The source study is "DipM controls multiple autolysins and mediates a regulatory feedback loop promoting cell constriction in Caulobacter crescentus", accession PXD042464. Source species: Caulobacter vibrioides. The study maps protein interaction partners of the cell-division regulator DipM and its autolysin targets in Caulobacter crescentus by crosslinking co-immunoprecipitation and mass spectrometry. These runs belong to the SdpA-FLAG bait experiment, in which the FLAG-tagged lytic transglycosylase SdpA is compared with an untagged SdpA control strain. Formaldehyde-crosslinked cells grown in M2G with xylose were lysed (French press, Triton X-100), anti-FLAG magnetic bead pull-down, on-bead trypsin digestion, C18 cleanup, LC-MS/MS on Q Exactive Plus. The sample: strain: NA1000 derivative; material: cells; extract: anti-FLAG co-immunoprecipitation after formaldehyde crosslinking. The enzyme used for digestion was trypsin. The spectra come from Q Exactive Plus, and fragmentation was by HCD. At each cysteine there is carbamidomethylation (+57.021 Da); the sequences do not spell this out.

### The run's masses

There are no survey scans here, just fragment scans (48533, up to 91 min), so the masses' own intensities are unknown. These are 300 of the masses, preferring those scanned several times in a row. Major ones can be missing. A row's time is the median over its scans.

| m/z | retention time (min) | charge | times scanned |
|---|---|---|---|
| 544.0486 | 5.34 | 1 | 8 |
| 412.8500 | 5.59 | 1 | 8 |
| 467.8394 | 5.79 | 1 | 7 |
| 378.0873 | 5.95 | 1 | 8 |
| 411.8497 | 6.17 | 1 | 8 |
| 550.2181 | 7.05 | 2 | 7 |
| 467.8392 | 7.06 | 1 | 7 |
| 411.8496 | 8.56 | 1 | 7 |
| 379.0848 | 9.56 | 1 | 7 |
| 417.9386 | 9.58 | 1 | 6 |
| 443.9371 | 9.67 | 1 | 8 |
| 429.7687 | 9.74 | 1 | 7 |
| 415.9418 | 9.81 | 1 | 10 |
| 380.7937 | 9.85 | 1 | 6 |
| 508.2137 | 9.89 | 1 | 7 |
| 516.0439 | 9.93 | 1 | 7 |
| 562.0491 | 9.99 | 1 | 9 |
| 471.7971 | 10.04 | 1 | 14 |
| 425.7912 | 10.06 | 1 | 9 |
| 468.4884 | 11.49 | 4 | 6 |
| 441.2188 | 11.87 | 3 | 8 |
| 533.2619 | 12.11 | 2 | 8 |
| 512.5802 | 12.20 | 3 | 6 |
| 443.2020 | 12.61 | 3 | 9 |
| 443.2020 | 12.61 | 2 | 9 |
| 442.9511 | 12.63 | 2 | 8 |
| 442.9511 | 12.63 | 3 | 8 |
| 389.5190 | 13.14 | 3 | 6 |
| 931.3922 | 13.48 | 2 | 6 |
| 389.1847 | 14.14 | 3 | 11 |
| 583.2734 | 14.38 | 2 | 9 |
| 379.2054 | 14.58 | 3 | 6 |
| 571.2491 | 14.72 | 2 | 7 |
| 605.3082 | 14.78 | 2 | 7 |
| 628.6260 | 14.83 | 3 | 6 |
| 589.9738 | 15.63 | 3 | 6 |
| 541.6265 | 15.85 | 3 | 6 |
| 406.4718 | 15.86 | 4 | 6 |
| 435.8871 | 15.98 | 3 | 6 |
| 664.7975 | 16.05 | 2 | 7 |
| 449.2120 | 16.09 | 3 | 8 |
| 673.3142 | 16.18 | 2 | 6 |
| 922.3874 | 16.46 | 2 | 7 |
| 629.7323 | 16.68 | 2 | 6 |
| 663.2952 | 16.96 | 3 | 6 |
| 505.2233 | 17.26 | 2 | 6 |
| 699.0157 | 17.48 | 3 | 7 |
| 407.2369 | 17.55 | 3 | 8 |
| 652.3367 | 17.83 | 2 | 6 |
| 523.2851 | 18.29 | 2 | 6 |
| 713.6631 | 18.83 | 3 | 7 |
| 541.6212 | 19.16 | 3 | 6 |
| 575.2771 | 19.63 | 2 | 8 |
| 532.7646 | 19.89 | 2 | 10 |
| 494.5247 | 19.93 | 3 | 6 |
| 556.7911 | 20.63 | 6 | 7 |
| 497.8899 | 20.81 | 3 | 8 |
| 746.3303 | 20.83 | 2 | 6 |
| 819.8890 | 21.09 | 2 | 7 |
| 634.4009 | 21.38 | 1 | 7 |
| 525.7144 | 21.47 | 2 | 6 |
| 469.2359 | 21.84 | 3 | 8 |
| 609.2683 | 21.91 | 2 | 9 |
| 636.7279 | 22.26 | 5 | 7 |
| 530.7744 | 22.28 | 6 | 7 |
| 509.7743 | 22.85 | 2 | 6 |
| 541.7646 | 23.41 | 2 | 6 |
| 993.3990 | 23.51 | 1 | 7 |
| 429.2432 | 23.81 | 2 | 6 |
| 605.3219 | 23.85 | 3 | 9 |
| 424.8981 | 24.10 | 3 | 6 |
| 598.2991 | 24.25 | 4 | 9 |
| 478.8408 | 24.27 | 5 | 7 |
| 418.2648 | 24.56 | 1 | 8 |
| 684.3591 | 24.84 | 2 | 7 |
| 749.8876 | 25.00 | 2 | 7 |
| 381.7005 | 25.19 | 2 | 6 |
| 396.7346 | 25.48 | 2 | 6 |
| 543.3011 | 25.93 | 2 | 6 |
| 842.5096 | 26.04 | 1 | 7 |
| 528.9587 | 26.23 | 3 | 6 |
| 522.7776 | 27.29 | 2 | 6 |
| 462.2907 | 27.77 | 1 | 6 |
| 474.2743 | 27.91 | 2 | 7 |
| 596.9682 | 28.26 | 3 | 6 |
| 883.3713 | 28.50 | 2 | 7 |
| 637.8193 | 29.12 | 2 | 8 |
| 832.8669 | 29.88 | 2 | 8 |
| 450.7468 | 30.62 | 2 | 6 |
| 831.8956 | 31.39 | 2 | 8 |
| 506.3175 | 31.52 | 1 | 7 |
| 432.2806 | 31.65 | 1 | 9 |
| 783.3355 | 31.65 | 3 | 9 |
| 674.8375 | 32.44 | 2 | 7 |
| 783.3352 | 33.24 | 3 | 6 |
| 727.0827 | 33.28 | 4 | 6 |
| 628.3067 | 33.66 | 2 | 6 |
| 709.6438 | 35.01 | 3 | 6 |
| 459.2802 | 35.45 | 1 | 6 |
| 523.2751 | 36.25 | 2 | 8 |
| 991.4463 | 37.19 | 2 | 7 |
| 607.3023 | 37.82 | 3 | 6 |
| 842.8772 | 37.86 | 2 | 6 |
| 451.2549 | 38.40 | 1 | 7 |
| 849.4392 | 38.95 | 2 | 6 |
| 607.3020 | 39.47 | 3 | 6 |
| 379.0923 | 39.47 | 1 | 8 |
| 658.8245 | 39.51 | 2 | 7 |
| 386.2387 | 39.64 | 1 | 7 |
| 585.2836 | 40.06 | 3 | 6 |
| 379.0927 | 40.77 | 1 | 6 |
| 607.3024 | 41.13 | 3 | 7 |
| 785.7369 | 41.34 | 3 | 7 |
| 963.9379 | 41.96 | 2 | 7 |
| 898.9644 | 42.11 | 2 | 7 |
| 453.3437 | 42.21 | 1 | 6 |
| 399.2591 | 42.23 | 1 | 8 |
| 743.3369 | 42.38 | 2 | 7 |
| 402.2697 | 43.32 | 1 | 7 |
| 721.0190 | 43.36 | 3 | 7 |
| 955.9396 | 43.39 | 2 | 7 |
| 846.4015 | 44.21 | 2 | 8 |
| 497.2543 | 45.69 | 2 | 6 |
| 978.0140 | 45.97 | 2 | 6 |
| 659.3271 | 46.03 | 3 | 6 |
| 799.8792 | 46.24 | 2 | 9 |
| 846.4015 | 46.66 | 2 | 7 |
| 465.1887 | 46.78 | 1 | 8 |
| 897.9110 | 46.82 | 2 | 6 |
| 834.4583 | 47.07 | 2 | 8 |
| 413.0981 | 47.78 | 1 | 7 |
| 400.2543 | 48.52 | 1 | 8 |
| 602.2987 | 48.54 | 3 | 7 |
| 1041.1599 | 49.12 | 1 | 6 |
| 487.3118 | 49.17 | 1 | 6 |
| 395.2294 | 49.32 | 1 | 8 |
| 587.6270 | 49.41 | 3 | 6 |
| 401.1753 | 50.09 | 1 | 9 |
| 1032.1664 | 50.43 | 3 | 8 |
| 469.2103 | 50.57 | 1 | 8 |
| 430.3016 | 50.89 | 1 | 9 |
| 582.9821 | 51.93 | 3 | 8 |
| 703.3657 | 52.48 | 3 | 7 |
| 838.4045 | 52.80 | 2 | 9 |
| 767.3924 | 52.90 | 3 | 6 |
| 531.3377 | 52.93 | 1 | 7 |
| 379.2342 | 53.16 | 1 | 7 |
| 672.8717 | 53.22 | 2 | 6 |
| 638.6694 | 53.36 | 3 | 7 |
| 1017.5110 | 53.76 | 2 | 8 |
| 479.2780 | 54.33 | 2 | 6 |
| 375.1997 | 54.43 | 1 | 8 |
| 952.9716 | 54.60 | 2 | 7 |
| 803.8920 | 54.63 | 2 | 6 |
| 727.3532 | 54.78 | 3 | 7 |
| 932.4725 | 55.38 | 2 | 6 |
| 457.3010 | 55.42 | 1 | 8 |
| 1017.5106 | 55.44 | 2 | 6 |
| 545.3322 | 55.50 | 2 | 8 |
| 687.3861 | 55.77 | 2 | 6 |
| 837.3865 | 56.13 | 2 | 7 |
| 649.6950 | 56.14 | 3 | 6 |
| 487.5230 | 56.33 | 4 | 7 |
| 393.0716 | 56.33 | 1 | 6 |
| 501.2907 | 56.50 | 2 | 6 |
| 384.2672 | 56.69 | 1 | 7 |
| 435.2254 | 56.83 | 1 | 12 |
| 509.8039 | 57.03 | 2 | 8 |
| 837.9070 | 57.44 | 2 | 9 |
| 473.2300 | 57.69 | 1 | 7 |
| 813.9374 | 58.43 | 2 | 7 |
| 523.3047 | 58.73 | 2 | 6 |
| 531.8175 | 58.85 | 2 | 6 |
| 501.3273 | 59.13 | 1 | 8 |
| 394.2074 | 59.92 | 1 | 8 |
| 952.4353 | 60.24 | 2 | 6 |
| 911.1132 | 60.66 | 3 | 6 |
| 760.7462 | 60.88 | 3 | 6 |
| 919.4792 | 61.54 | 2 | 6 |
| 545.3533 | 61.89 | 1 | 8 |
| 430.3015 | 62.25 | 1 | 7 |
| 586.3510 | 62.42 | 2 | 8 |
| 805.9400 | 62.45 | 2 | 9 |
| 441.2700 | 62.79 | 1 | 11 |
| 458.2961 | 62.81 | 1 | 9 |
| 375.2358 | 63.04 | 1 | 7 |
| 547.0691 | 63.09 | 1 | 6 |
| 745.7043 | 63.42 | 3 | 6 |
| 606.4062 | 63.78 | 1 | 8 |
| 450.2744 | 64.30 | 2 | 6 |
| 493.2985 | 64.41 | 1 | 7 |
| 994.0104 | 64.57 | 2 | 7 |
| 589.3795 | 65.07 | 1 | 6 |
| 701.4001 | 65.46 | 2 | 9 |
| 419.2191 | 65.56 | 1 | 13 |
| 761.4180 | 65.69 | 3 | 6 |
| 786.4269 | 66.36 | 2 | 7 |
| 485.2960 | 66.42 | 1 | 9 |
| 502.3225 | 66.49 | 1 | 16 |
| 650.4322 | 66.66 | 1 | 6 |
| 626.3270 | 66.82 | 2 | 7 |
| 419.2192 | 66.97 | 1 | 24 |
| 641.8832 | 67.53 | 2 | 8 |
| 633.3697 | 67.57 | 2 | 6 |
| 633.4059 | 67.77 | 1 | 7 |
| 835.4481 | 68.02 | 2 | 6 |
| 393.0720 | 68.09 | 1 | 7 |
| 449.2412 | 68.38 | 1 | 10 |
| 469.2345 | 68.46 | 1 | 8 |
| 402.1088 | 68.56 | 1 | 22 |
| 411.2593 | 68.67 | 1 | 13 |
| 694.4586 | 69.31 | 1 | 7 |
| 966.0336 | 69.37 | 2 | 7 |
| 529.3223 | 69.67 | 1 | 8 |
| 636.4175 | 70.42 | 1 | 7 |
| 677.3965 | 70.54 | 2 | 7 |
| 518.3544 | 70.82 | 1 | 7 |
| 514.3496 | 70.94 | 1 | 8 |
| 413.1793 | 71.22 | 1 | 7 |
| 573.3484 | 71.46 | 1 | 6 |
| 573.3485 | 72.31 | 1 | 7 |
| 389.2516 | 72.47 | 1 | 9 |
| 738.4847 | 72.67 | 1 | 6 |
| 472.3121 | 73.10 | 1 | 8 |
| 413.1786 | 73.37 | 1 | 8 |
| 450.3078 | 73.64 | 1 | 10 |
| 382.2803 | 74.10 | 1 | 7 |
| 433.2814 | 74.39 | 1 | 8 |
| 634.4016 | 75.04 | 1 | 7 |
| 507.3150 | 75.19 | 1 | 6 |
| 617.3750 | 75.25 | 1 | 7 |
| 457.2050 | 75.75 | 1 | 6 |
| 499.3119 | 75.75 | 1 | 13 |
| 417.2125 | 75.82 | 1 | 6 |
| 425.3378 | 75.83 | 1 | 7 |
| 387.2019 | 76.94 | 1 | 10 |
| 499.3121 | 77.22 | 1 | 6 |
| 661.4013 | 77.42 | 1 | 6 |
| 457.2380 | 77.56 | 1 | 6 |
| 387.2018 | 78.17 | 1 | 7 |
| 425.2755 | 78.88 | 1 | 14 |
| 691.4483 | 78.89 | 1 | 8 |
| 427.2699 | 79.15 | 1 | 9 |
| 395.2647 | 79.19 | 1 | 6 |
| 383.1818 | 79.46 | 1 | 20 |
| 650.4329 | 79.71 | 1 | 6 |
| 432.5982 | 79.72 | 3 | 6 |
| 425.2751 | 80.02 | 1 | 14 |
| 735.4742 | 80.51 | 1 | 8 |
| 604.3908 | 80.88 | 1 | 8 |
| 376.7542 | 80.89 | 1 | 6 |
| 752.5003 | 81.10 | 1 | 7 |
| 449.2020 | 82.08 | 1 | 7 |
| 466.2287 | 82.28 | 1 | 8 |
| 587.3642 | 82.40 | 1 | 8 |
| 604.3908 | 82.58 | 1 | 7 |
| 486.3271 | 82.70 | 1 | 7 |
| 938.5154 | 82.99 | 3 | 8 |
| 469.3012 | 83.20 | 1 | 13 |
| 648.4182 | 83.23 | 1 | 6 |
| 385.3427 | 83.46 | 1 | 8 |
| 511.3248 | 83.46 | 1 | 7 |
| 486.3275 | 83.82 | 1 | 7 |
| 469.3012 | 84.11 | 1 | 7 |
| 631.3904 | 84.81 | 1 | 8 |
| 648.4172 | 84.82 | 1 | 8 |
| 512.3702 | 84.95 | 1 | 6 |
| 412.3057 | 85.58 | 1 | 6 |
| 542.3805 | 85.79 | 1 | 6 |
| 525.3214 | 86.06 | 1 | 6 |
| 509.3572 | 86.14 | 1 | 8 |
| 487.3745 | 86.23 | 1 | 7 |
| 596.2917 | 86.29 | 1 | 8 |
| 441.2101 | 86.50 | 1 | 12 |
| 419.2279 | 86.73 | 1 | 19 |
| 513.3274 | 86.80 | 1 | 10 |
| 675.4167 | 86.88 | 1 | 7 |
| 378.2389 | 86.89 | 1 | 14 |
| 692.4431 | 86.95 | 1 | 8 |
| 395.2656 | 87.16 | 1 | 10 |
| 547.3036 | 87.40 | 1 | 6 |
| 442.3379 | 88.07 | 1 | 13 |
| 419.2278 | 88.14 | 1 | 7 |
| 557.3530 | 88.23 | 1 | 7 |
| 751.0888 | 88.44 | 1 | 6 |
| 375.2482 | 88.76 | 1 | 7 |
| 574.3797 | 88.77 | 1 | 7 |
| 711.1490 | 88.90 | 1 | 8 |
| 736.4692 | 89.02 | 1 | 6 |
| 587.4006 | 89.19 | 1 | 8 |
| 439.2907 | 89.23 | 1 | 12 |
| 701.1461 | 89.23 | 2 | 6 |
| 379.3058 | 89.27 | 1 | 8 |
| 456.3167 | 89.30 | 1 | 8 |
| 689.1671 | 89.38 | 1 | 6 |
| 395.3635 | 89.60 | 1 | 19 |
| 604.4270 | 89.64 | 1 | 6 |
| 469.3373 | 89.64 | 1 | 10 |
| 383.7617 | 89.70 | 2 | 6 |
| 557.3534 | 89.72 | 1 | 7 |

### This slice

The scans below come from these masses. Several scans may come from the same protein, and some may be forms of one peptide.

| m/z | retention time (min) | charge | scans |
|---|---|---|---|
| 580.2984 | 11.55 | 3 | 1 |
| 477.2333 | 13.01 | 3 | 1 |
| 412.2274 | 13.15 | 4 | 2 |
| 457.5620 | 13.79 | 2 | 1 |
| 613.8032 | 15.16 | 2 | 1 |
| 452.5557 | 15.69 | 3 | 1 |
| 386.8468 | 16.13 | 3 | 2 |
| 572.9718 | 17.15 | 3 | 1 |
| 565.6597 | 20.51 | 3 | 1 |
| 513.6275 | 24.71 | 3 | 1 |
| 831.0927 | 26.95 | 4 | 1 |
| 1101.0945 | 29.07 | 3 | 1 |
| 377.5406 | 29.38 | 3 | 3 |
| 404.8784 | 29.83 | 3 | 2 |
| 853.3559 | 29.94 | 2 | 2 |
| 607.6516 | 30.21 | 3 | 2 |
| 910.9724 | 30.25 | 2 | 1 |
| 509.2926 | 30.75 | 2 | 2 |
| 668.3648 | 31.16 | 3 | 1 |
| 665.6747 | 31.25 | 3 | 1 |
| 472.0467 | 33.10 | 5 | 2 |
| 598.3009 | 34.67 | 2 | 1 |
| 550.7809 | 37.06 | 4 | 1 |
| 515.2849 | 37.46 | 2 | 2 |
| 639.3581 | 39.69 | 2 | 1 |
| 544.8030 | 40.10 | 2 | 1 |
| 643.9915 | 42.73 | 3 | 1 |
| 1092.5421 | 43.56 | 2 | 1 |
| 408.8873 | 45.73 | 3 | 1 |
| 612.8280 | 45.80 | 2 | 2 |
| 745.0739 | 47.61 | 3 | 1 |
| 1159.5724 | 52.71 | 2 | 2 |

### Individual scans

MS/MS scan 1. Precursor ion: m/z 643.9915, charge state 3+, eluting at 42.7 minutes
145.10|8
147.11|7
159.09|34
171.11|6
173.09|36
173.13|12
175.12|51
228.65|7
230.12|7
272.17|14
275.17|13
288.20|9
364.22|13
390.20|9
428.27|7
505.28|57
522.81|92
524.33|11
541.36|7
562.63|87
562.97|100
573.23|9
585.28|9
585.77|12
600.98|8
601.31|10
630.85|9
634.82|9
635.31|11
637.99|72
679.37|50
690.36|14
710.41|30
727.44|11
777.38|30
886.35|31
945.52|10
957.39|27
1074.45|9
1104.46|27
Proposed peptides: {"EDGDRPTDAFVWIRPR": "99%"}
Source protein: Ribonuclease E (rne, A0A0H3CAR6)
Identified fragments:
mz,ion
562.97,y(14)+++ isotope
522.81,y(8)++
562.63,y(14)+++
637.99,precursor-H2O+++
175.12,y(1)
679.37,y(11)++
159.09,imm(W)
886.35,b(8)
710.41,y(5)-NH3
1104.46,b(10)
957.39,b(9)
272.17,y(2)
364.22,y(5)++
727.44,y(5)
524.33,y(4)-NH3
573.23,b(5)
630.85,y(10)++
428.27,y(3)
541.36,y(4)

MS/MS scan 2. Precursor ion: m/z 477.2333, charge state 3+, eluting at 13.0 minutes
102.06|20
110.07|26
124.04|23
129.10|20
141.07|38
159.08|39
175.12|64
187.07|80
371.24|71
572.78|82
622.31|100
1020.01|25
Proposed peptides: {"GEVMRDDAGQPVR": "90%"}
Source protein: histidine kinase (CCNA_02967, A0A0H3CBZ2)
Identified fragments:
mz,ion
622.31,y(11)++
572.78,y(10)++
187.07,b(2)
371.24,y(3)
175.12,y(1)
159.08,a(2)
102.06,imm(E)

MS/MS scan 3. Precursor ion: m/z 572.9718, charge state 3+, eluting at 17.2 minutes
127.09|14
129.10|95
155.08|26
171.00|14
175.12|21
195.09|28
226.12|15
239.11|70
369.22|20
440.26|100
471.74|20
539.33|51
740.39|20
Proposed peptides: {"THGPVLSEDNKVAPPR": "90%"}
Source protein: NADH-quinone oxidoreductase subunit D (nuoD, Q9A6X4)
Identified fragments:
mz,ion
440.26,y(4)
239.11,b(2)
539.33,y(5)
195.09,internal-HG
155.08,internal-GP
175.12,y(1)
369.22,y(3)
127.09,internal-GP-CO

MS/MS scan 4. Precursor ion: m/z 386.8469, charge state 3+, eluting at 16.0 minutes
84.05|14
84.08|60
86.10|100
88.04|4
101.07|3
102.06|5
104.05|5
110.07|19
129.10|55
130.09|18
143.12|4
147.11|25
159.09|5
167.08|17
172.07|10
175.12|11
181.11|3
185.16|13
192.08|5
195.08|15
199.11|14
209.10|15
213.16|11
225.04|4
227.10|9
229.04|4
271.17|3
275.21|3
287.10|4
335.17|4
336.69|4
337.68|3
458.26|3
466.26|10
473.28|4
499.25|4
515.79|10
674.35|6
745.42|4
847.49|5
Proposed peptides: {"EM(+15.99)AHPELGMK": "90%"}
Source protein: Translation initiation factor IF-3 (infC, B8H312)
Identified fragments:
mz,ion
86.10,imm(L/I)
84.08,imm(K-NH3)
129.10,y(1)-H2O
147.11,y(1)
110.07,imm(H)
130.09,y(1)-NH3
84.05,imm(E-H2O)
674.35,y(6)
104.05,imm(M)
102.06,a(1)
335.17,y(3)
337.68,y(6)++

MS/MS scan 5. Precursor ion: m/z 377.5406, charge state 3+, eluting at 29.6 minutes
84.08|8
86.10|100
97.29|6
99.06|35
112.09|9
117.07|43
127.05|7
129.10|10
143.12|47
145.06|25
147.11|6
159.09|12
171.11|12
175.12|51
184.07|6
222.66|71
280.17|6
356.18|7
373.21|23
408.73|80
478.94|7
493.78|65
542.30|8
Proposed peptides: {"GSGIAWDLRR": "99%"}
Source protein: NADH-quinone oxidoreductase subunit D (nuoD, Q9A6X4)
Identified fragments:
mz,ion
86.10,imm(L/I)
408.73,y(6)++
222.66,y(3)++
493.78,y(8)++
175.12,y(1)
143.12,internal-GI-CO
117.07,a(2)
145.06,b(2)
373.21,y(5)++
159.09,imm(W)
171.11,internal-GI
112.09,imm(R-NH3)
542.30,y(4)-NH3
127.05,b(2)-H2O
184.07,b(3)-H2O
280.17,y(4)++

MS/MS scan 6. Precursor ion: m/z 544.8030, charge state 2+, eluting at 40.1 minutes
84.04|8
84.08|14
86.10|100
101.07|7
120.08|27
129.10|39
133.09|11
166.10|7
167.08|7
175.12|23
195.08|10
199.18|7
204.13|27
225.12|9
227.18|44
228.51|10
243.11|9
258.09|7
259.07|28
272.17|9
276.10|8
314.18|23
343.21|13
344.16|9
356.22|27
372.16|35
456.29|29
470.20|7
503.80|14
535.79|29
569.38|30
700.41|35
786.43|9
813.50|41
Proposed peptides: {"QM(+15.99)IMILAPR": "99%"}
Source protein: Translation initiation factor IF-3 (infC, B8H312)
Identified fragments:
mz,ion
86.10,imm(L/I)
227.18,internal-IL
813.50,y(7)
372.16,b(3)-NH3
700.41,y(6)
569.38,y(5)
456.29,y(4)
535.79,precursor-H2O++
259.07,b(2)-NH3
175.12,y(1)
343.21,y(3)
272.17,y(2)
84.04,imm(Q-NH3)
276.10,b(2)
199.18,internal-IL-CO
101.07,a(1)
258.09,b(2)-H2O

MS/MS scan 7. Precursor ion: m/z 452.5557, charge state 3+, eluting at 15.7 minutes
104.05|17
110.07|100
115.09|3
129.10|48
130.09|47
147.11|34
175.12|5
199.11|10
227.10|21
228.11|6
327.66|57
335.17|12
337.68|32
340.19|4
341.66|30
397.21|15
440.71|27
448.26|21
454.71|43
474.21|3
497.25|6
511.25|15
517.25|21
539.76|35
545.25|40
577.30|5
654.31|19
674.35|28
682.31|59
Relative to scan 4, the neutral mass is about 197.13 Da heavier. Shared peaks include scan 4's y(1), y(3), y(6) and y(6)++.
Proposed peptides: {"GREMAHPELGMK": "99%"}
Source protein: Translation initiation factor IF-3 (infC, B8H312)
Identified fragments:
mz,ion
110.07,imm(H)
682.31,b(6)
129.10,y(1)-H2O
130.09,y(1)-NH3
454.71,b(8)++
545.25,b(5)
539.76,b(10)++
147.11,y(1)
337.68,y(6)++
341.66,b(6)++
674.35,y(6)
227.10,internal-PE
517.25,a(5)
448.26,y(4)
654.31,a(6)
104.05,imm(M)
397.21,y(7)-H2O++
511.25,b(9)++
335.17,y(3)
199.11,internal-PE-CO
577.30,y(5)
340.19,internal-PEL
474.21,b(4)

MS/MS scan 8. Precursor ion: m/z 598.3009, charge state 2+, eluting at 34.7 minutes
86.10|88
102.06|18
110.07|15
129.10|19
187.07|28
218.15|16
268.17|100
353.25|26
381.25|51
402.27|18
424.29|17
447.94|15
Proposed peptides: {"TGFYHIAMGAK": "55%"}
Source protein: 1-acyl-sn-glycerol-3-phosphate acyltransferase (CCNA_01977, A0A0H3C8N9), if the peptide is right
Identified fragments:
mz,ion
86.10,imm(L/I)
129.10,y(1)-H2O
218.15,y(2)
110.07,imm(H)

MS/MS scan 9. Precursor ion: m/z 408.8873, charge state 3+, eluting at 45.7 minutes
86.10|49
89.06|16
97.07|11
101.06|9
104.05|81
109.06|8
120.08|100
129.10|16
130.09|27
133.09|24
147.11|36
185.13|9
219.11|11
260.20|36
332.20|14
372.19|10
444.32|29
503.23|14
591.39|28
Proposed peptides: {"KQDMMFAILK": "99%"}
Source protein: Transcription termination factor Rho (rho, A0A0H3CG88)
Identified fragments:
mz,ion
120.08,b(2)-H2O++
104.05,imm(M)
86.10,imm(L/I)
260.20,y(2)
147.11,y(1)
444.32,y(4)
591.39,y(5)
130.09,y(1)-NH3
129.10,y(1)-H2O
503.23,b(4)
332.20,internal-FAI
219.11,internal-FA
372.19,b(3)
185.13,internal-AI

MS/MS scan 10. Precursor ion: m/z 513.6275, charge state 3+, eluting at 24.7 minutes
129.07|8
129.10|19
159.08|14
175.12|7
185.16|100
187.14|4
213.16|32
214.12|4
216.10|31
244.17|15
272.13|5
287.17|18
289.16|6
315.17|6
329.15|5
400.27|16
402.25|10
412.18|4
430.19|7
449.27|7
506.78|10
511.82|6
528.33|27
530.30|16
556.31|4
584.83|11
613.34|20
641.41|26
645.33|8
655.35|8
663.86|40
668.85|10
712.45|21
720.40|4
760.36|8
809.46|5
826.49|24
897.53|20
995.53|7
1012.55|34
Proposed peptides: {"VLTGGVDANALQRPK": "99%"}
Source protein: Transcription termination factor Rho (rho, A0A0H3CG88)
Identified fragments:
mz,ion
185.16,a(2)
663.86,y(13)++
1012.55,y(9)
213.16,b(2)
216.10,internal-TGG
528.33,y(4)
641.41,y(5)
826.49,y(7)
712.45,y(6)
613.34,y(12)++
897.53,y(8)
129.10,y(1)-H2O
400.27,y(3)
244.17,y(2)
159.08,internal-TG
584.83,y(11)++
506.78,y(9)++
655.35,y(13)-NH3++
449.27,y(8)++
995.53,y(9)-NH3
315.17,internal-TGGV
809.46,y(7)-NH3
272.13,internal-GVD
329.15,internal-GGVD
720.40,y(14)++
556.31,y(10)++
214.12,internal-GGV

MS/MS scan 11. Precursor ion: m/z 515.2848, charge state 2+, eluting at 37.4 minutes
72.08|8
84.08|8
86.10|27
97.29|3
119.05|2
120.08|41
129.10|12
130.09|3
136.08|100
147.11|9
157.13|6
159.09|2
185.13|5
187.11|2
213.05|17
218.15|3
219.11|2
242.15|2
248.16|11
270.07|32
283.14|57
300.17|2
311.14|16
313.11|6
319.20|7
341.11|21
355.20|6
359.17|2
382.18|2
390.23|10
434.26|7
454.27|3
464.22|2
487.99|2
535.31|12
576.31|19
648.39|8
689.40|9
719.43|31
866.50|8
Proposed peptides: {"YFALTSVTK": "99%"}
Source protein: Transcription termination factor Rho (rho, A0A0H3CG88)
Identified fragments:
mz,ion
136.08,imm(Y)
283.14,a(2)
120.08,imm(F)
719.43,y(7)
86.10,imm(L/I)
311.14,b(2)
535.31,y(5)
129.10,y(1)-H2O
248.16,y(2)
147.11,y(1)
648.39,y(6)
84.08,imm(K-NH3)
72.08,imm(V)
866.50,y(8)
434.26,y(4)
157.13,internal-AL-CO
185.13,internal-AL
130.09,y(1)-NH3
219.11,internal-FA
382.18,b(3)
187.11,internal-SV

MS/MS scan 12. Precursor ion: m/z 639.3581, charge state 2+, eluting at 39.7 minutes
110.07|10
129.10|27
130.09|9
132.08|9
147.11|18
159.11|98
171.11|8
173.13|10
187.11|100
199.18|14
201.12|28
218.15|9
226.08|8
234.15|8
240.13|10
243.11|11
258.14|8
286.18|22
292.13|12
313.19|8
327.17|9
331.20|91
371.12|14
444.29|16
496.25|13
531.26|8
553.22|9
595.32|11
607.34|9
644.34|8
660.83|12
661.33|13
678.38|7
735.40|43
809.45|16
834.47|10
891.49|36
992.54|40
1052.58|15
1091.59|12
Proposed peptides: {"SVVTGVGAYLPSK": "99%"}
Source protein: Beta-ketoacyl-[acyl-carrier-protein] synthase III (fabH, Q9A8I4)
Identified fragments:
mz,ion
187.11,b(2)
159.11,a(2)
331.20,y(3)
735.40,y(7)
992.54,y(10)
891.49,y(9)
201.12,internal-VT
129.10,y(1)-H2O
286.18,b(3)
147.11,y(1)
444.29,y(4)
292.13,internal-GAY
240.13,internal-VTG-H2O
834.47,y(8)
173.13,internal-VT-CO
130.09,y(1)-NH3
607.34,y(5)
258.14,internal-VTG
234.15,y(2)
313.19,y(3)-H2O
678.38,y(6)

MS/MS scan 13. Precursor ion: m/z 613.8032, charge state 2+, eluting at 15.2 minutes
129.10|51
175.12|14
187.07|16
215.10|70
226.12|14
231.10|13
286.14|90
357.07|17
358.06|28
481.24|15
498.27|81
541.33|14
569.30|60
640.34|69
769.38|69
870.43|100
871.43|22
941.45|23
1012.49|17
Proposed peptides: {"VDAATEAAPRPE": "99%"}
Source protein: Ribonuclease E (rne, A0A0H3CAR6)
Identified fragments:
mz,ion
870.43,y(8)
286.14,b(3)
498.27,y(4)
215.10,b(2)
769.38,y(7)
640.34,y(6)
569.30,y(5)
1012.49,y(10)
187.07,internal-DA
481.24,y(4)-NH3
231.10,internal-TE

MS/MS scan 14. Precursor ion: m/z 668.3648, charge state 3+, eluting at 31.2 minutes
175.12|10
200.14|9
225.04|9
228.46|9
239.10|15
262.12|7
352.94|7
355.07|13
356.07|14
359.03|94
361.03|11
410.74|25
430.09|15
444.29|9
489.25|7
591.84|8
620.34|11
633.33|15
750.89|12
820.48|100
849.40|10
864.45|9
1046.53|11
Proposed peptides: {"KFNINFGPQHPAAHGVLR": "90%"}
Source protein: NADH-quinone oxidoreductase subunit D (nuoD, Q9A6X4)
Identified fragments:
mz,ion
820.48,y(8)
410.74,y(8)++
750.89,y(14)++
620.34,y(12)++
1046.53,b(9)
175.12,y(1)
864.45,y(16)++
444.29,y(4)
591.84,y(11)++
489.25,internal-FNIN
262.12,internal-FN

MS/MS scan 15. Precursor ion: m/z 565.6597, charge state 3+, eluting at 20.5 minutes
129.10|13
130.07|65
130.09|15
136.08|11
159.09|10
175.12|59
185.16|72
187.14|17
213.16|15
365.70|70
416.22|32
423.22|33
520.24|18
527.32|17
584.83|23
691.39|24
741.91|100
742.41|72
Compared with scan 10, this peptide measures about 156.10 Da heavier. Recurring here: scan 10's b(2). Shifted by that mass, divided by the ion's charge: scan 10's y(9)++ to 584.83 (y(10)++ here), y(12)++ to 691.39 (y(13)++ here), y(13)++ to 741.91 (y(14)++ here).
Proposed peptides: {"VLTGGVDANALQRPKR": "90%"}
Source protein: Transcription termination factor Rho (rho, A0A0H3CG88)
Identified fragments:
mz,ion
741.91,y(14)++
185.16,a(2)
175.12,y(1)
691.39,y(13)++
584.83,y(10)++
527.32,b(6)
213.16,b(2)

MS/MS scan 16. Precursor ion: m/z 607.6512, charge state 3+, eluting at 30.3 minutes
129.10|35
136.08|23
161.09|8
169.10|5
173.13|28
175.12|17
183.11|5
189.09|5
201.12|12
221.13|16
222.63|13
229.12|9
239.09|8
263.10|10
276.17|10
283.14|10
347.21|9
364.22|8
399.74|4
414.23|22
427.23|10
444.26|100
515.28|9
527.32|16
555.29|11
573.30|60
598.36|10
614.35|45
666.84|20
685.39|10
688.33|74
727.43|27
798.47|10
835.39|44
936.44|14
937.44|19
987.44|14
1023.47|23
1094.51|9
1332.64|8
Proposed peptides: {"TVKGEVIASTFDEPATR": "99%"}
Source protein: Transcription termination factor Rho (rho, A0A0H3CG88)
Identified fragments:
mz,ion
444.26,y(4)
688.33,y(6)
573.30,y(5)
614.35,b(6)
835.39,y(7)
173.13,a(2)
727.43,b(7)
1023.47,y(9)
414.23,internal-VKGE
175.12,y(1)
936.44,y(8)
222.63,y(4)++
201.12,b(2)
555.29,y(5)-H2O
263.10,internal-FD
798.47,b(8)
427.23,y(4)-NH3
276.17,y(2)
229.12,internal-EV
515.28,b(5)
1094.51,y(10)
347.21,y(3)
161.09,internal-ST-CO
364.22,b(7)++
189.09,internal-ST
169.10,internal-PA
183.11,b(2)-H2O
399.74,b(8)++

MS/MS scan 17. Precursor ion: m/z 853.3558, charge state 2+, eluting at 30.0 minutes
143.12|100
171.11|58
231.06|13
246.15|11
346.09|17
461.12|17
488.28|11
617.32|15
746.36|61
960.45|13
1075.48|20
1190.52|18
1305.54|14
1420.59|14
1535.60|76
Proposed peptides: {"AVDDDDDDVEEELAR": "99%"}
Source protein: Ribonuclease E (rne, A0A0H3CAR6)
Identified fragments:
mz,ion
143.12,a(2)
1535.60,y(13)
746.36,y(6)
171.11,b(2)
1075.48,y(9)
1190.52,y(10)
461.12,internal-DDDD
346.09,internal-DDD
617.32,y(5)
1305.54,y(11)
1420.59,y(12)
960.45,y(8)
231.06,internal-DD
488.28,y(4)
246.15,y(2)

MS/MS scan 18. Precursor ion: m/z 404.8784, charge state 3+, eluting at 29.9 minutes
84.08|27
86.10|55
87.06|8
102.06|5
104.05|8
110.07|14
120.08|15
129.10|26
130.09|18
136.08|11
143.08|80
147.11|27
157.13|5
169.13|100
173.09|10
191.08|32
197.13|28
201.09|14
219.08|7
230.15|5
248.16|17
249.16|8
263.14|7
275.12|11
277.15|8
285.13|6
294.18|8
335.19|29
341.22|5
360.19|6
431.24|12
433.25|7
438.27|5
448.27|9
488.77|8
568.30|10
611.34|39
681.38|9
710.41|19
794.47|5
Proposed peptides: {"SMEALIHHFK": "99%"}
Source protein: NADH-quinone oxidoreductase subunit D (nuoD, Q9A6X4)
Identified fragments:
mz,ion
86.10,imm(L/I)
191.08,a(2)
147.11,y(1)
84.08,imm(K-NH3)
129.10,y(1)-H2O
130.09,y(1)-NH3
120.08,imm(F)
110.07,imm(H)
431.24,y(3)
568.30,y(4)
681.38,y(5)
104.05,imm(M)
294.18,y(2)
277.15,y(2)-NH3
488.77,y(8)-H2O++
219.08,b(2)
433.25,y(7)++
102.06,imm(E)
794.47,y(6)

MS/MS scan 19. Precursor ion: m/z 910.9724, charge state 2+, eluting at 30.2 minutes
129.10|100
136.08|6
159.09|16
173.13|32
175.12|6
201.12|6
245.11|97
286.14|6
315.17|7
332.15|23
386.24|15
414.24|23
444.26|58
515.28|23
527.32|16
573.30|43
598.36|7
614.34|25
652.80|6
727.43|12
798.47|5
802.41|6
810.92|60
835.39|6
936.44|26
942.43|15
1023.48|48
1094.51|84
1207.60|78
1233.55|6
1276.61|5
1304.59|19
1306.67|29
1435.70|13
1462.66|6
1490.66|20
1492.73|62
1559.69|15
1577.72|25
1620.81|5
Same neutral mass as scan 16, in a different charge state and at about the same time. Shared peaks include that scan's b(8), y(1), y(4), y(5), y(7), y(8), y(9) and y(10).
Proposed peptides: {"TVKGEVIASTFDEPATR": "99%"}
Source protein: Transcription termination factor Rho (rho, A0A0H3CG88)
Identified fragments:
mz,ion
1094.51,y(10)
1207.60,y(11)
1492.73,y(14)
810.92,y(15)++
444.26,y(4)
1023.48,y(9)
573.30,y(5)
173.13,a(2)
1306.67,y(12)
936.44,y(8)
614.34,b(6)
515.28,b(5)
414.24,internal-VKGE
386.24,b(4)
1435.70,y(13)
727.43,b(7)
315.17,internal-KGE
175.12,y(1)
835.39,y(7)
286.14,internal-GEV
201.12,b(2)
802.41,y(15)-NH3++
1620.81,y(15)
798.47,b(8)
Probably co-isolated: GGERPAATSDYQAWSPE, 2+, precursor 911.41. Ions: y(2) 245.11, y(3) 332.15, b(10) 942.43, b(12) 1233.55, b(13) 1304.59, b(14) 1490.66

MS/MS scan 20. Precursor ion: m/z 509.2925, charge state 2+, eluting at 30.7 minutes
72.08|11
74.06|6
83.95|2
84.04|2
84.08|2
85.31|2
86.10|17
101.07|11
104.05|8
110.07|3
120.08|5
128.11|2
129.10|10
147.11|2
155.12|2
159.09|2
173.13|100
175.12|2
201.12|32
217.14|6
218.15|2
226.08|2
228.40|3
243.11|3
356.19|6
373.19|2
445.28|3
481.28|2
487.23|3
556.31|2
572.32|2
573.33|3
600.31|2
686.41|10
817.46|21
Proposed peptides: {"TVMLQNIAK": "99%"}
Source protein: Transcription termination factor Rho (rho, A0A0H3CG88)
Identified fragments:
mz,ion
173.13,a(2)
201.12,b(2)
817.46,y(7)
86.10,imm(L/I)
72.08,imm(V)
101.07,imm(Q)
129.10,y(1)-H2O
686.41,y(6)
104.05,imm(M)
74.06,a(1)
356.19,internal-LQN
487.23,internal-MLQN
573.33,y(5)
243.11,internal-QN
445.28,y(4)
147.11,y(1)
84.04,imm(Q-NH3)
84.08,imm(K-NH3)
218.15,y(2)
373.19,internal-MLQ

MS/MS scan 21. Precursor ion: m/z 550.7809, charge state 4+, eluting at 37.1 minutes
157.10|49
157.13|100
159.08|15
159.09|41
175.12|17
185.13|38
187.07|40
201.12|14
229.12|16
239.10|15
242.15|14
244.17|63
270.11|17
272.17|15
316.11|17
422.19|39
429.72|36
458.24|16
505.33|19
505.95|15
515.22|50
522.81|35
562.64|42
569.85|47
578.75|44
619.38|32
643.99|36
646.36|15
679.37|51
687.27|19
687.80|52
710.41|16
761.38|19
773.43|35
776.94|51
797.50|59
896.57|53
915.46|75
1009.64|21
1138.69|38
Against scan 1, this peptide measures about 270.14 Da heavier. Shared peaks include scan 1's y(1), y(2), y(8)++, y(11)++ and y(14)+++.
Proposed peptides: {"GGREDGDRPTDAFVWIRPR": "90%"}
Source protein: Ribonuclease E (rne, A0A0H3CAR6)
Identified fragments:
mz,ion
687.80,b(13)++
679.37,y(11)++
515.22,b(5)
578.75,b(11)++
562.64,y(14)+++
159.09,imm(W)
422.19,b(8)++
643.99,y(16)+++
522.81,y(8)++
687.27,b(7)
175.12,y(1)
710.41,y(5)-NH3
272.17,y(2)

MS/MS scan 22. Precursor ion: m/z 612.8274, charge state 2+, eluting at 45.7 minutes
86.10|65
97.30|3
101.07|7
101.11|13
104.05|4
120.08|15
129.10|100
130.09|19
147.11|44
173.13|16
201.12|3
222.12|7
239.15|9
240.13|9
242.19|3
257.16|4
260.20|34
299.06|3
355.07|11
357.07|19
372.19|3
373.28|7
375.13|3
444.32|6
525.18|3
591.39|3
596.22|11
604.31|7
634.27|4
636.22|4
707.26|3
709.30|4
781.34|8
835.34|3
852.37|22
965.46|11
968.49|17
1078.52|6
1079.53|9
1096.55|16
Same neutral mass as scan 9, in a different charge state and at about the same time. Recurring here: scan 9's b(3), y(1), y(2), y(4) and y(5).
Proposed peptides: {"KQDMMFAILK": "99%"}
Source protein: Transcription termination factor Rho (rho, A0A0H3CG88)
Identified fragments:
mz,ion
129.10,y(1)-H2O
86.10,imm(L/I)
147.11,y(1)
260.20,y(2)
852.37,b(7)
130.09,y(1)-NH3
968.49,y(8)
1096.55,y(9)
120.08,imm(F)
101.11,a(1)
965.46,b(8)
240.13,b(2)-NH3
1079.53,y(9)-NH3
239.15,b(2)-H2O
781.34,b(6)
101.07,imm(Q)
373.28,y(3)
604.31,precursor-NH3++
444.32,y(4)
257.16,b(2)
634.27,b(5)
104.05,imm(M)
591.39,y(5)
242.19,y(2)-H2O
525.18,internal-DMMF
372.19,b(3)
835.34,b(7)-NH3
375.13,internal-QDM

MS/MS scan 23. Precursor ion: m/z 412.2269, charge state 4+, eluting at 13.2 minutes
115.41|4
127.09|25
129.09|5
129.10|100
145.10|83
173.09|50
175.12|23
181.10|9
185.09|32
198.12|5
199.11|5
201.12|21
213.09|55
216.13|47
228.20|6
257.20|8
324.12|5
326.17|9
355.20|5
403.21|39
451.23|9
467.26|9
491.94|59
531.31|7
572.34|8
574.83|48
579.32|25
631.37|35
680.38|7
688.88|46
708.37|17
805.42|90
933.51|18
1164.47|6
Proposed peptides: {"ATPDLSKKPEKFER": "99%"}
Source protein: Threonine synthase (CCNA_03510, A0A0H3CCG0)
Identified fragments:
mz,ion
805.42,y(6)
145.10,a(2)
491.94,y(12)+++
213.09,internal-PD
173.09,b(2)
574.83,y(9)++
216.13,internal-SK
688.88,y(11)++
403.21,y(6)++
631.37,y(10)++
185.09,internal-PD-CO
579.32,y(4)
175.12,y(1)
201.12,internal-LS
933.51,y(7)
708.37,y(5)
467.26,y(7)++
181.10,internal-TP-H2O
451.23,y(3)
326.17,internal-PDL
257.20,internal-KK
531.31,y(8)++
680.38,y(11)-NH3++
355.20,internal-KPE
198.12,internal-SK-H2O
199.11,internal-TP

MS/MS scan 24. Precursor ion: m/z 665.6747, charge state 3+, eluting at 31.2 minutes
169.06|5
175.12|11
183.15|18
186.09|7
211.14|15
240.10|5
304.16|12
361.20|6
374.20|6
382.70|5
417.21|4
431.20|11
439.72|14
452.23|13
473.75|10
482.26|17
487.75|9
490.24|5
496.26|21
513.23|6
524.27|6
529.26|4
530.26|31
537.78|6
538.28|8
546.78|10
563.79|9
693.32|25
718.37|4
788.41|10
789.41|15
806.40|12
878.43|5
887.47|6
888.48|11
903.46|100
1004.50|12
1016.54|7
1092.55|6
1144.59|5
Proposed peptides: {"HKVHFDNLTPLYPEER": "99%"}
Source protein: Transcription termination factor Rho (rho, A0A0H3CG88)
Identified fragments:
mz,ion
903.46,y(7)
530.26,y(4)
693.32,y(5)
496.26,b(8)++
183.15,internal-PL-CO
211.14,internal-PL
439.72,b(7)++
452.23,y(7)++
304.16,y(2)
1004.50,y(8)
806.40,y(6)
431.20,b(7)-NH3++
175.12,y(1)
546.78,b(9)++
487.75,b(8)-NH3++
538.28,b(9)-H2O++ isotope
513.23,y(4)-NH3
537.78,b(9)-H2O++
1092.55,b(9)
374.20,internal-PLY
382.70,b(6)++
878.43,b(7)

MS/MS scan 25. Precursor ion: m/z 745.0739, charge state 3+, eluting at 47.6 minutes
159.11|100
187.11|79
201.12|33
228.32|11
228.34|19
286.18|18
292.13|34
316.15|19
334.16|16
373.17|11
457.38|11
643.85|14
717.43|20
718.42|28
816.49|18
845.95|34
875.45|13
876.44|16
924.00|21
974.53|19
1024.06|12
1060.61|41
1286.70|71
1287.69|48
Compared with scan 12, this peptide measures about 955.50 Da heavier. The peaks in common include scan 12's b(2) and b(3). Shifted by that mass: that scan's y(3) to 1286.70 (y(12) here).
Proposed peptides: {"SVVTGVGAYLPSKVVTNDDLAK": "90%"}
Source protein: Beta-ketoacyl-[acyl-carrier-protein] synthase III (fabH, Q9A8I4)
Identified fragments:
mz,ion
159.11,a(2)
187.11,b(2)
1286.70,y(12)
845.95,y(16)++
292.13,internal-GAY
201.12,y(2)-NH3
924.00,y(18)++
974.53,y(9)
286.18,b(3)
643.85,y(12)++
875.45,y(8)
1024.06,y(20)++

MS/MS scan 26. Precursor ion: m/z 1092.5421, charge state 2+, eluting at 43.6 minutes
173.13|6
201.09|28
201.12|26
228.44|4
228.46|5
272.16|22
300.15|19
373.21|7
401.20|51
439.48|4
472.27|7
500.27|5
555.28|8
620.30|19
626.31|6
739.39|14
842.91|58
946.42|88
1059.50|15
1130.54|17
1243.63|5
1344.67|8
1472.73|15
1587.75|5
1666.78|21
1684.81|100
Proposed peptides: {"SIAEVPNGATIAIPNDASTEGR via the M+1 peak": "90%"}
Source protein: Lipoprotein (CCNA_02747, A0A0H3CD03)
Identified fragments:
mz,ion
946.42,y(9)
401.20,b(4)
201.09,internal-AE
201.12,b(2)
272.16,b(3)
1666.78,y(17)-NH3
300.15,internal-AEV
620.30,y(6)
1130.54,y(11)
1059.50,y(10)
1472.73,y(15)
1344.67,y(13)
472.27,a(5)
373.21,a(4)
173.13,a(2)
500.27,b(5)
1243.63,y(12)

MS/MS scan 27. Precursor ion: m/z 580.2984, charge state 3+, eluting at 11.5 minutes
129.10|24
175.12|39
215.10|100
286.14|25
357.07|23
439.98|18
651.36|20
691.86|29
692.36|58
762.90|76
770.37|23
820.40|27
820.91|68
Proposed peptides: {"VDAATEAAPRPERAER": "90%"}
Source protein: Ribonuclease E (rne, A0A0H3CAR6)
Identified fragments:
mz,ion
215.10,b(2)
762.90,y(14)++
175.12,y(1)
691.86,y(12)++
820.40,y(15)++
286.14,b(3)

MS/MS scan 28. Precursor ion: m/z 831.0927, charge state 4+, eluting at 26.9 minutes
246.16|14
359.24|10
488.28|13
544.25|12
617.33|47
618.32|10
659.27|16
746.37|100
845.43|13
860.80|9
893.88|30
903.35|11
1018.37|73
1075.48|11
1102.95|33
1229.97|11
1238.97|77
Relative to scan 17, the neutral mass is about 1615.64 Da heavier. Shared peaks include scan 17's y(2), y(4), y(5), y(6) and y(9).
Proposed peptides: {"RASGGDDEDDVNGGDRAVDDDDDDVEEELAR": "90%"}
Source protein: Ribonuclease E (rne, A0A0H3CAR6)
Identified fragments:
mz,ion
746.37,y(6)
1238.97,b(24)++
1018.37,b(10)
617.33,y(5)
1102.95,y(20)++
893.88,b(18)++
659.27,b(7)
246.16,y(2)
845.43,y(7)
488.28,y(4)
544.25,b(6)
903.35,b(9)
1075.48,y(9)
1229.97,b(24)-H2O++
359.24,y(3)

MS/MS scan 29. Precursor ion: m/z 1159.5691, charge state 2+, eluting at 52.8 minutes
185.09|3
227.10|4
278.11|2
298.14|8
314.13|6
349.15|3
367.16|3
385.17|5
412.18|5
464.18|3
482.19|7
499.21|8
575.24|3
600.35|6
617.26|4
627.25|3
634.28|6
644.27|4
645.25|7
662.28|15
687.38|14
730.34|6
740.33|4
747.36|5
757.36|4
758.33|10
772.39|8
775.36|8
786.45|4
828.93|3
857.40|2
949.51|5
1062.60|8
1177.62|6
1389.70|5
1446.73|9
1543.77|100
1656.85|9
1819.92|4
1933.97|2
Proposed peptides: {"SPEANYLPGPDDIYVSPSQIR": "99%"}
Source protein: Transcription termination factor Rho (rho, A0A0H3CG88)
Identified fragments:
mz,ion
1543.77,y(14)
662.28,b(6)
687.38,y(6)
758.33,b(7)-NH3
1656.85,y(15)
1446.73,y(13)
1062.60,y(9)
772.39,y(14)++
499.21,b(5)
298.14,internal-PEA
775.36,b(7)
645.25,b(6)-NH3
482.19,b(5)-NH3
1177.62,y(10)
634.28,a(6)
600.35,y(5)
314.13,b(3)
412.18,internal-PEAN
385.17,b(4)
949.51,y(8)
1389.70,y(12)
747.36,a(7)
757.36,b(7)-H2O
786.45,y(7)
644.27,b(6)-H2O
1819.92,y(16)
227.10,internal-PE
349.15,internal-ANY
575.24,internal-PEANY
367.16,b(4)-H2O
828.93,y(15)++
185.09,b(2)
278.11,internal-NY
1933.97,y(17)

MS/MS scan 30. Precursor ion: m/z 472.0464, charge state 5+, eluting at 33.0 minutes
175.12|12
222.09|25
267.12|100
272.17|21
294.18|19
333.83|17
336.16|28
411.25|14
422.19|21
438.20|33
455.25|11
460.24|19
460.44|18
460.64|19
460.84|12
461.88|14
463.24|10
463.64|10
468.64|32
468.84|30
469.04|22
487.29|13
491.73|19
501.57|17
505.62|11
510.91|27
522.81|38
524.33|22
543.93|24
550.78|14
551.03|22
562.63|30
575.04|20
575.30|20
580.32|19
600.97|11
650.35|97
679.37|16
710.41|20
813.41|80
Compared with scan 21, this peptide measures about 156.10 Da heavier. The peaks in common include scan 21's y(1), y(2), y(8)++, y(11)++ and y(14)+++.
Proposed peptides: {"RGGREDGDRPTDAFVWIRPR": "99%"}
Source protein: Ribonuclease E (rne, A0A0H3CAR6)
Identified fragments:
mz,ion
522.81,y(8)++
438.20,b(12)+++
468.64,precursor-NH3^5
468.84,precursor-NH3^5 isotope
562.63,y(14)+++
336.16,b(6)++
510.91,b(14)+++
543.93,b(15)+++
524.33,y(4)-NH3
469.04,precursor-NH3^5 2nd isotope
422.19,b(8)++
272.17,y(2)
710.41,y(5)-NH3
580.32,y(9)++
491.73,b(9)-NH3++
333.83,b(9)+++
679.37,y(11)++
461.88,b(13)+++
411.25,y(3)-NH3
487.29,y(7)++
175.12,y(1)
600.97,y(15)+++

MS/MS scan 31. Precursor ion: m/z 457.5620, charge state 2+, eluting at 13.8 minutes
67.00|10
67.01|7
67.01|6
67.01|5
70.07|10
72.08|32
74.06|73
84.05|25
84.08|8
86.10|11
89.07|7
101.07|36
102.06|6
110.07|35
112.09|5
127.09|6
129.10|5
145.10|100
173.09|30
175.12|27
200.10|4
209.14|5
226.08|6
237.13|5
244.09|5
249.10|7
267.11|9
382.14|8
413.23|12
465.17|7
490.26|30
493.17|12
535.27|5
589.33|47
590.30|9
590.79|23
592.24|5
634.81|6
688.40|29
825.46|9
Proposed peptides: no confident match

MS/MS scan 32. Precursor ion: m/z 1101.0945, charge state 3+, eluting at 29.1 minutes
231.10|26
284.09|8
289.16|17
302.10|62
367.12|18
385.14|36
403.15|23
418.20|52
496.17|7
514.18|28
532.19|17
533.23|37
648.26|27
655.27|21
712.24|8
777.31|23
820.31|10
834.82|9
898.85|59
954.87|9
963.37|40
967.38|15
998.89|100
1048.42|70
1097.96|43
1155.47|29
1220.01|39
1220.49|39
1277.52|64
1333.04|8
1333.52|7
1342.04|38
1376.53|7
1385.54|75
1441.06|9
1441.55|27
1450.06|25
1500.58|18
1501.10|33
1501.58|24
Proposed peptides: {"DGETESEDEDVVAEGADEDRGEFGDDDEGGR": "99%"}
Source protein: Ribonuclease E (rne, A0A0H3CAR6)
Identified fragments:
mz,ion
998.89,y(19)++
1385.54,y(26)++
1048.42,y(20)++
1277.52,y(24)++
302.10,b(3)
898.85,y(17)++
418.20,y(4)
1097.96,y(21)++
963.37,y(18)++
1342.04,y(25)++
533.23,y(5)
385.14,b(4)-H2O
1155.47,y(22)++
514.18,b(5)-H2O
648.26,y(6)
1441.55,y(27)-NH3++
231.10,internal-ET
1450.06,y(27)++
403.15,b(4)
777.31,y(14)++
655.27,y(12)++
1500.58,y(28)++
532.19,b(5)
289.16,y(3)
967.38,y(9)
820.31,y(8)
1441.06,y(27)-H2O++
834.82,y(15)++
284.09,b(3)-H2O
1333.52,y(25)-NH3++
1376.53,b(13)

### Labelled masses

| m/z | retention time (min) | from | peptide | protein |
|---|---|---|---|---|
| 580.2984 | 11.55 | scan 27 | VDAATEAAPRPERAER | rne |
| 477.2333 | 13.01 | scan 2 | GEVMRDDAGQPVR | histidine kinase (A0A0H3CBZ2) |
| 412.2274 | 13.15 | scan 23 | ATPDLSKKPEKFER | Threonine synthase (A0A0H3CCG0) |
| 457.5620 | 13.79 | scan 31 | unknown | - |
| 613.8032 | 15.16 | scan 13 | VDAATEAAPRPE | rne |
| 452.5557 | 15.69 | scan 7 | GREMAHPELGMK | infC |
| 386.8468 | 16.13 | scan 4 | EM(+15.99)AHPELGMK | infC |
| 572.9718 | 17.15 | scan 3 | THGPVLSEDNKVAPPR | nuoD |
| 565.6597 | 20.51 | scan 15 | VLTGGVDANALQRPKR | rho |
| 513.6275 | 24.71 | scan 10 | VLTGGVDANALQRPK | rho |
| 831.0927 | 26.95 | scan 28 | RASGGDDEDDVNGGDRAVDDDDDDVEEELAR | rne |
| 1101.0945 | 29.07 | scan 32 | DGETESEDEDVVAEGADEDRGEFGDDDEGGR | rne |
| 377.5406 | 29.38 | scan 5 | GSGIAWDLRR | nuoD |
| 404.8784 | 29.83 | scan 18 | SMEALIHHFK | nuoD |
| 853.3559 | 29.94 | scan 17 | AVDDDDDDVEEELAR | rne |
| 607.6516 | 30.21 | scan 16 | TVKGEVIASTFDEPATR | rho |
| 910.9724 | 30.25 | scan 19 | TVKGEVIASTFDEPATR | rho |
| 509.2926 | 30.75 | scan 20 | TVMLQNIAK | rho |
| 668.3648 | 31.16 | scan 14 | KFNINFGPQHPAAHGVLR | nuoD |
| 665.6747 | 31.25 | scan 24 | HKVHFDNLTPLYPEER | rho |
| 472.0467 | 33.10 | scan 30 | RGGREDGDRPTDAFVWIRPR | rne |
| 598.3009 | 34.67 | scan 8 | TGFYHIAMGAK (uncertain) | 1-acyl-sn-glycerol-3-phosphate acyltransferase (A0A0H3C8N9), if the peptide is right |
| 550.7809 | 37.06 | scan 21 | GGREDGDRPTDAFVWIRPR | rne |
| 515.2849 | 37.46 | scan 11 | YFALTSVTK | rho |
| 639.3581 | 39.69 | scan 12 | SVVTGVGAYLPSK | fabH |
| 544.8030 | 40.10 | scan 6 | QM(+15.99)IMILAPR | infC |
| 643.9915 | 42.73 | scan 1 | EDGDRPTDAFVWIRPR | rne |
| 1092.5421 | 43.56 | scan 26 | SIAEVPNGATIAIPNDASTEGR via the M+1 peak | Lipoprotein (A0A0H3CD03) |
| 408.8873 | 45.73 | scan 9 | KQDMMFAILK | rho |
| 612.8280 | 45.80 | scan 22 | KQDMMFAILK | rho |
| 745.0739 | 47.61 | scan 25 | SVVTGVGAYLPSKVVTNDDLAK | fabH |
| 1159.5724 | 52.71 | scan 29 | SPEANYLPGPDDIYVSPSQIR | rho |

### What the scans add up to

- Scans 1, 13, 17, 21, 27, 28, 30 and 32: 8 peptides of Ribonuclease E (rne, A0A0H3CAR6). These scans cover residues 106-136, 630-660, 672-691 and 722-737 of its 898 residues.
- Scans 3, 5, 14 and 18: 4 peptides of NADH-quinone oxidoreductase subunit D (nuoD, Q9A6X4). These scans cover residues 12-29, 228-237, 287-302 and 309-318 of its 398 residues.
- Scans 4, 6 and 7: 3 peptides of Translation initiation factor IF-3 (infC, B8H312). These scans cover residues 129-140 and 165-173 of its 173 residues.
- Scans 9, 10, 11, 15, 16, 19, 20, 22, 24 and 29: 8 peptides of Transcription termination factor Rho (rho, A0A0H3CG88). These scans cover residues 90-99, 126-146, 169-177, 188-203, 244-252, 281-297 and 343-358 of its 477 residues.
- Scans 12 and 25: 2 peptides of Beta-ketoacyl-[acyl-carrier-protein] synthase III (fabH, Q9A8I4). These scans cover residues 3-24 of its 322 residues.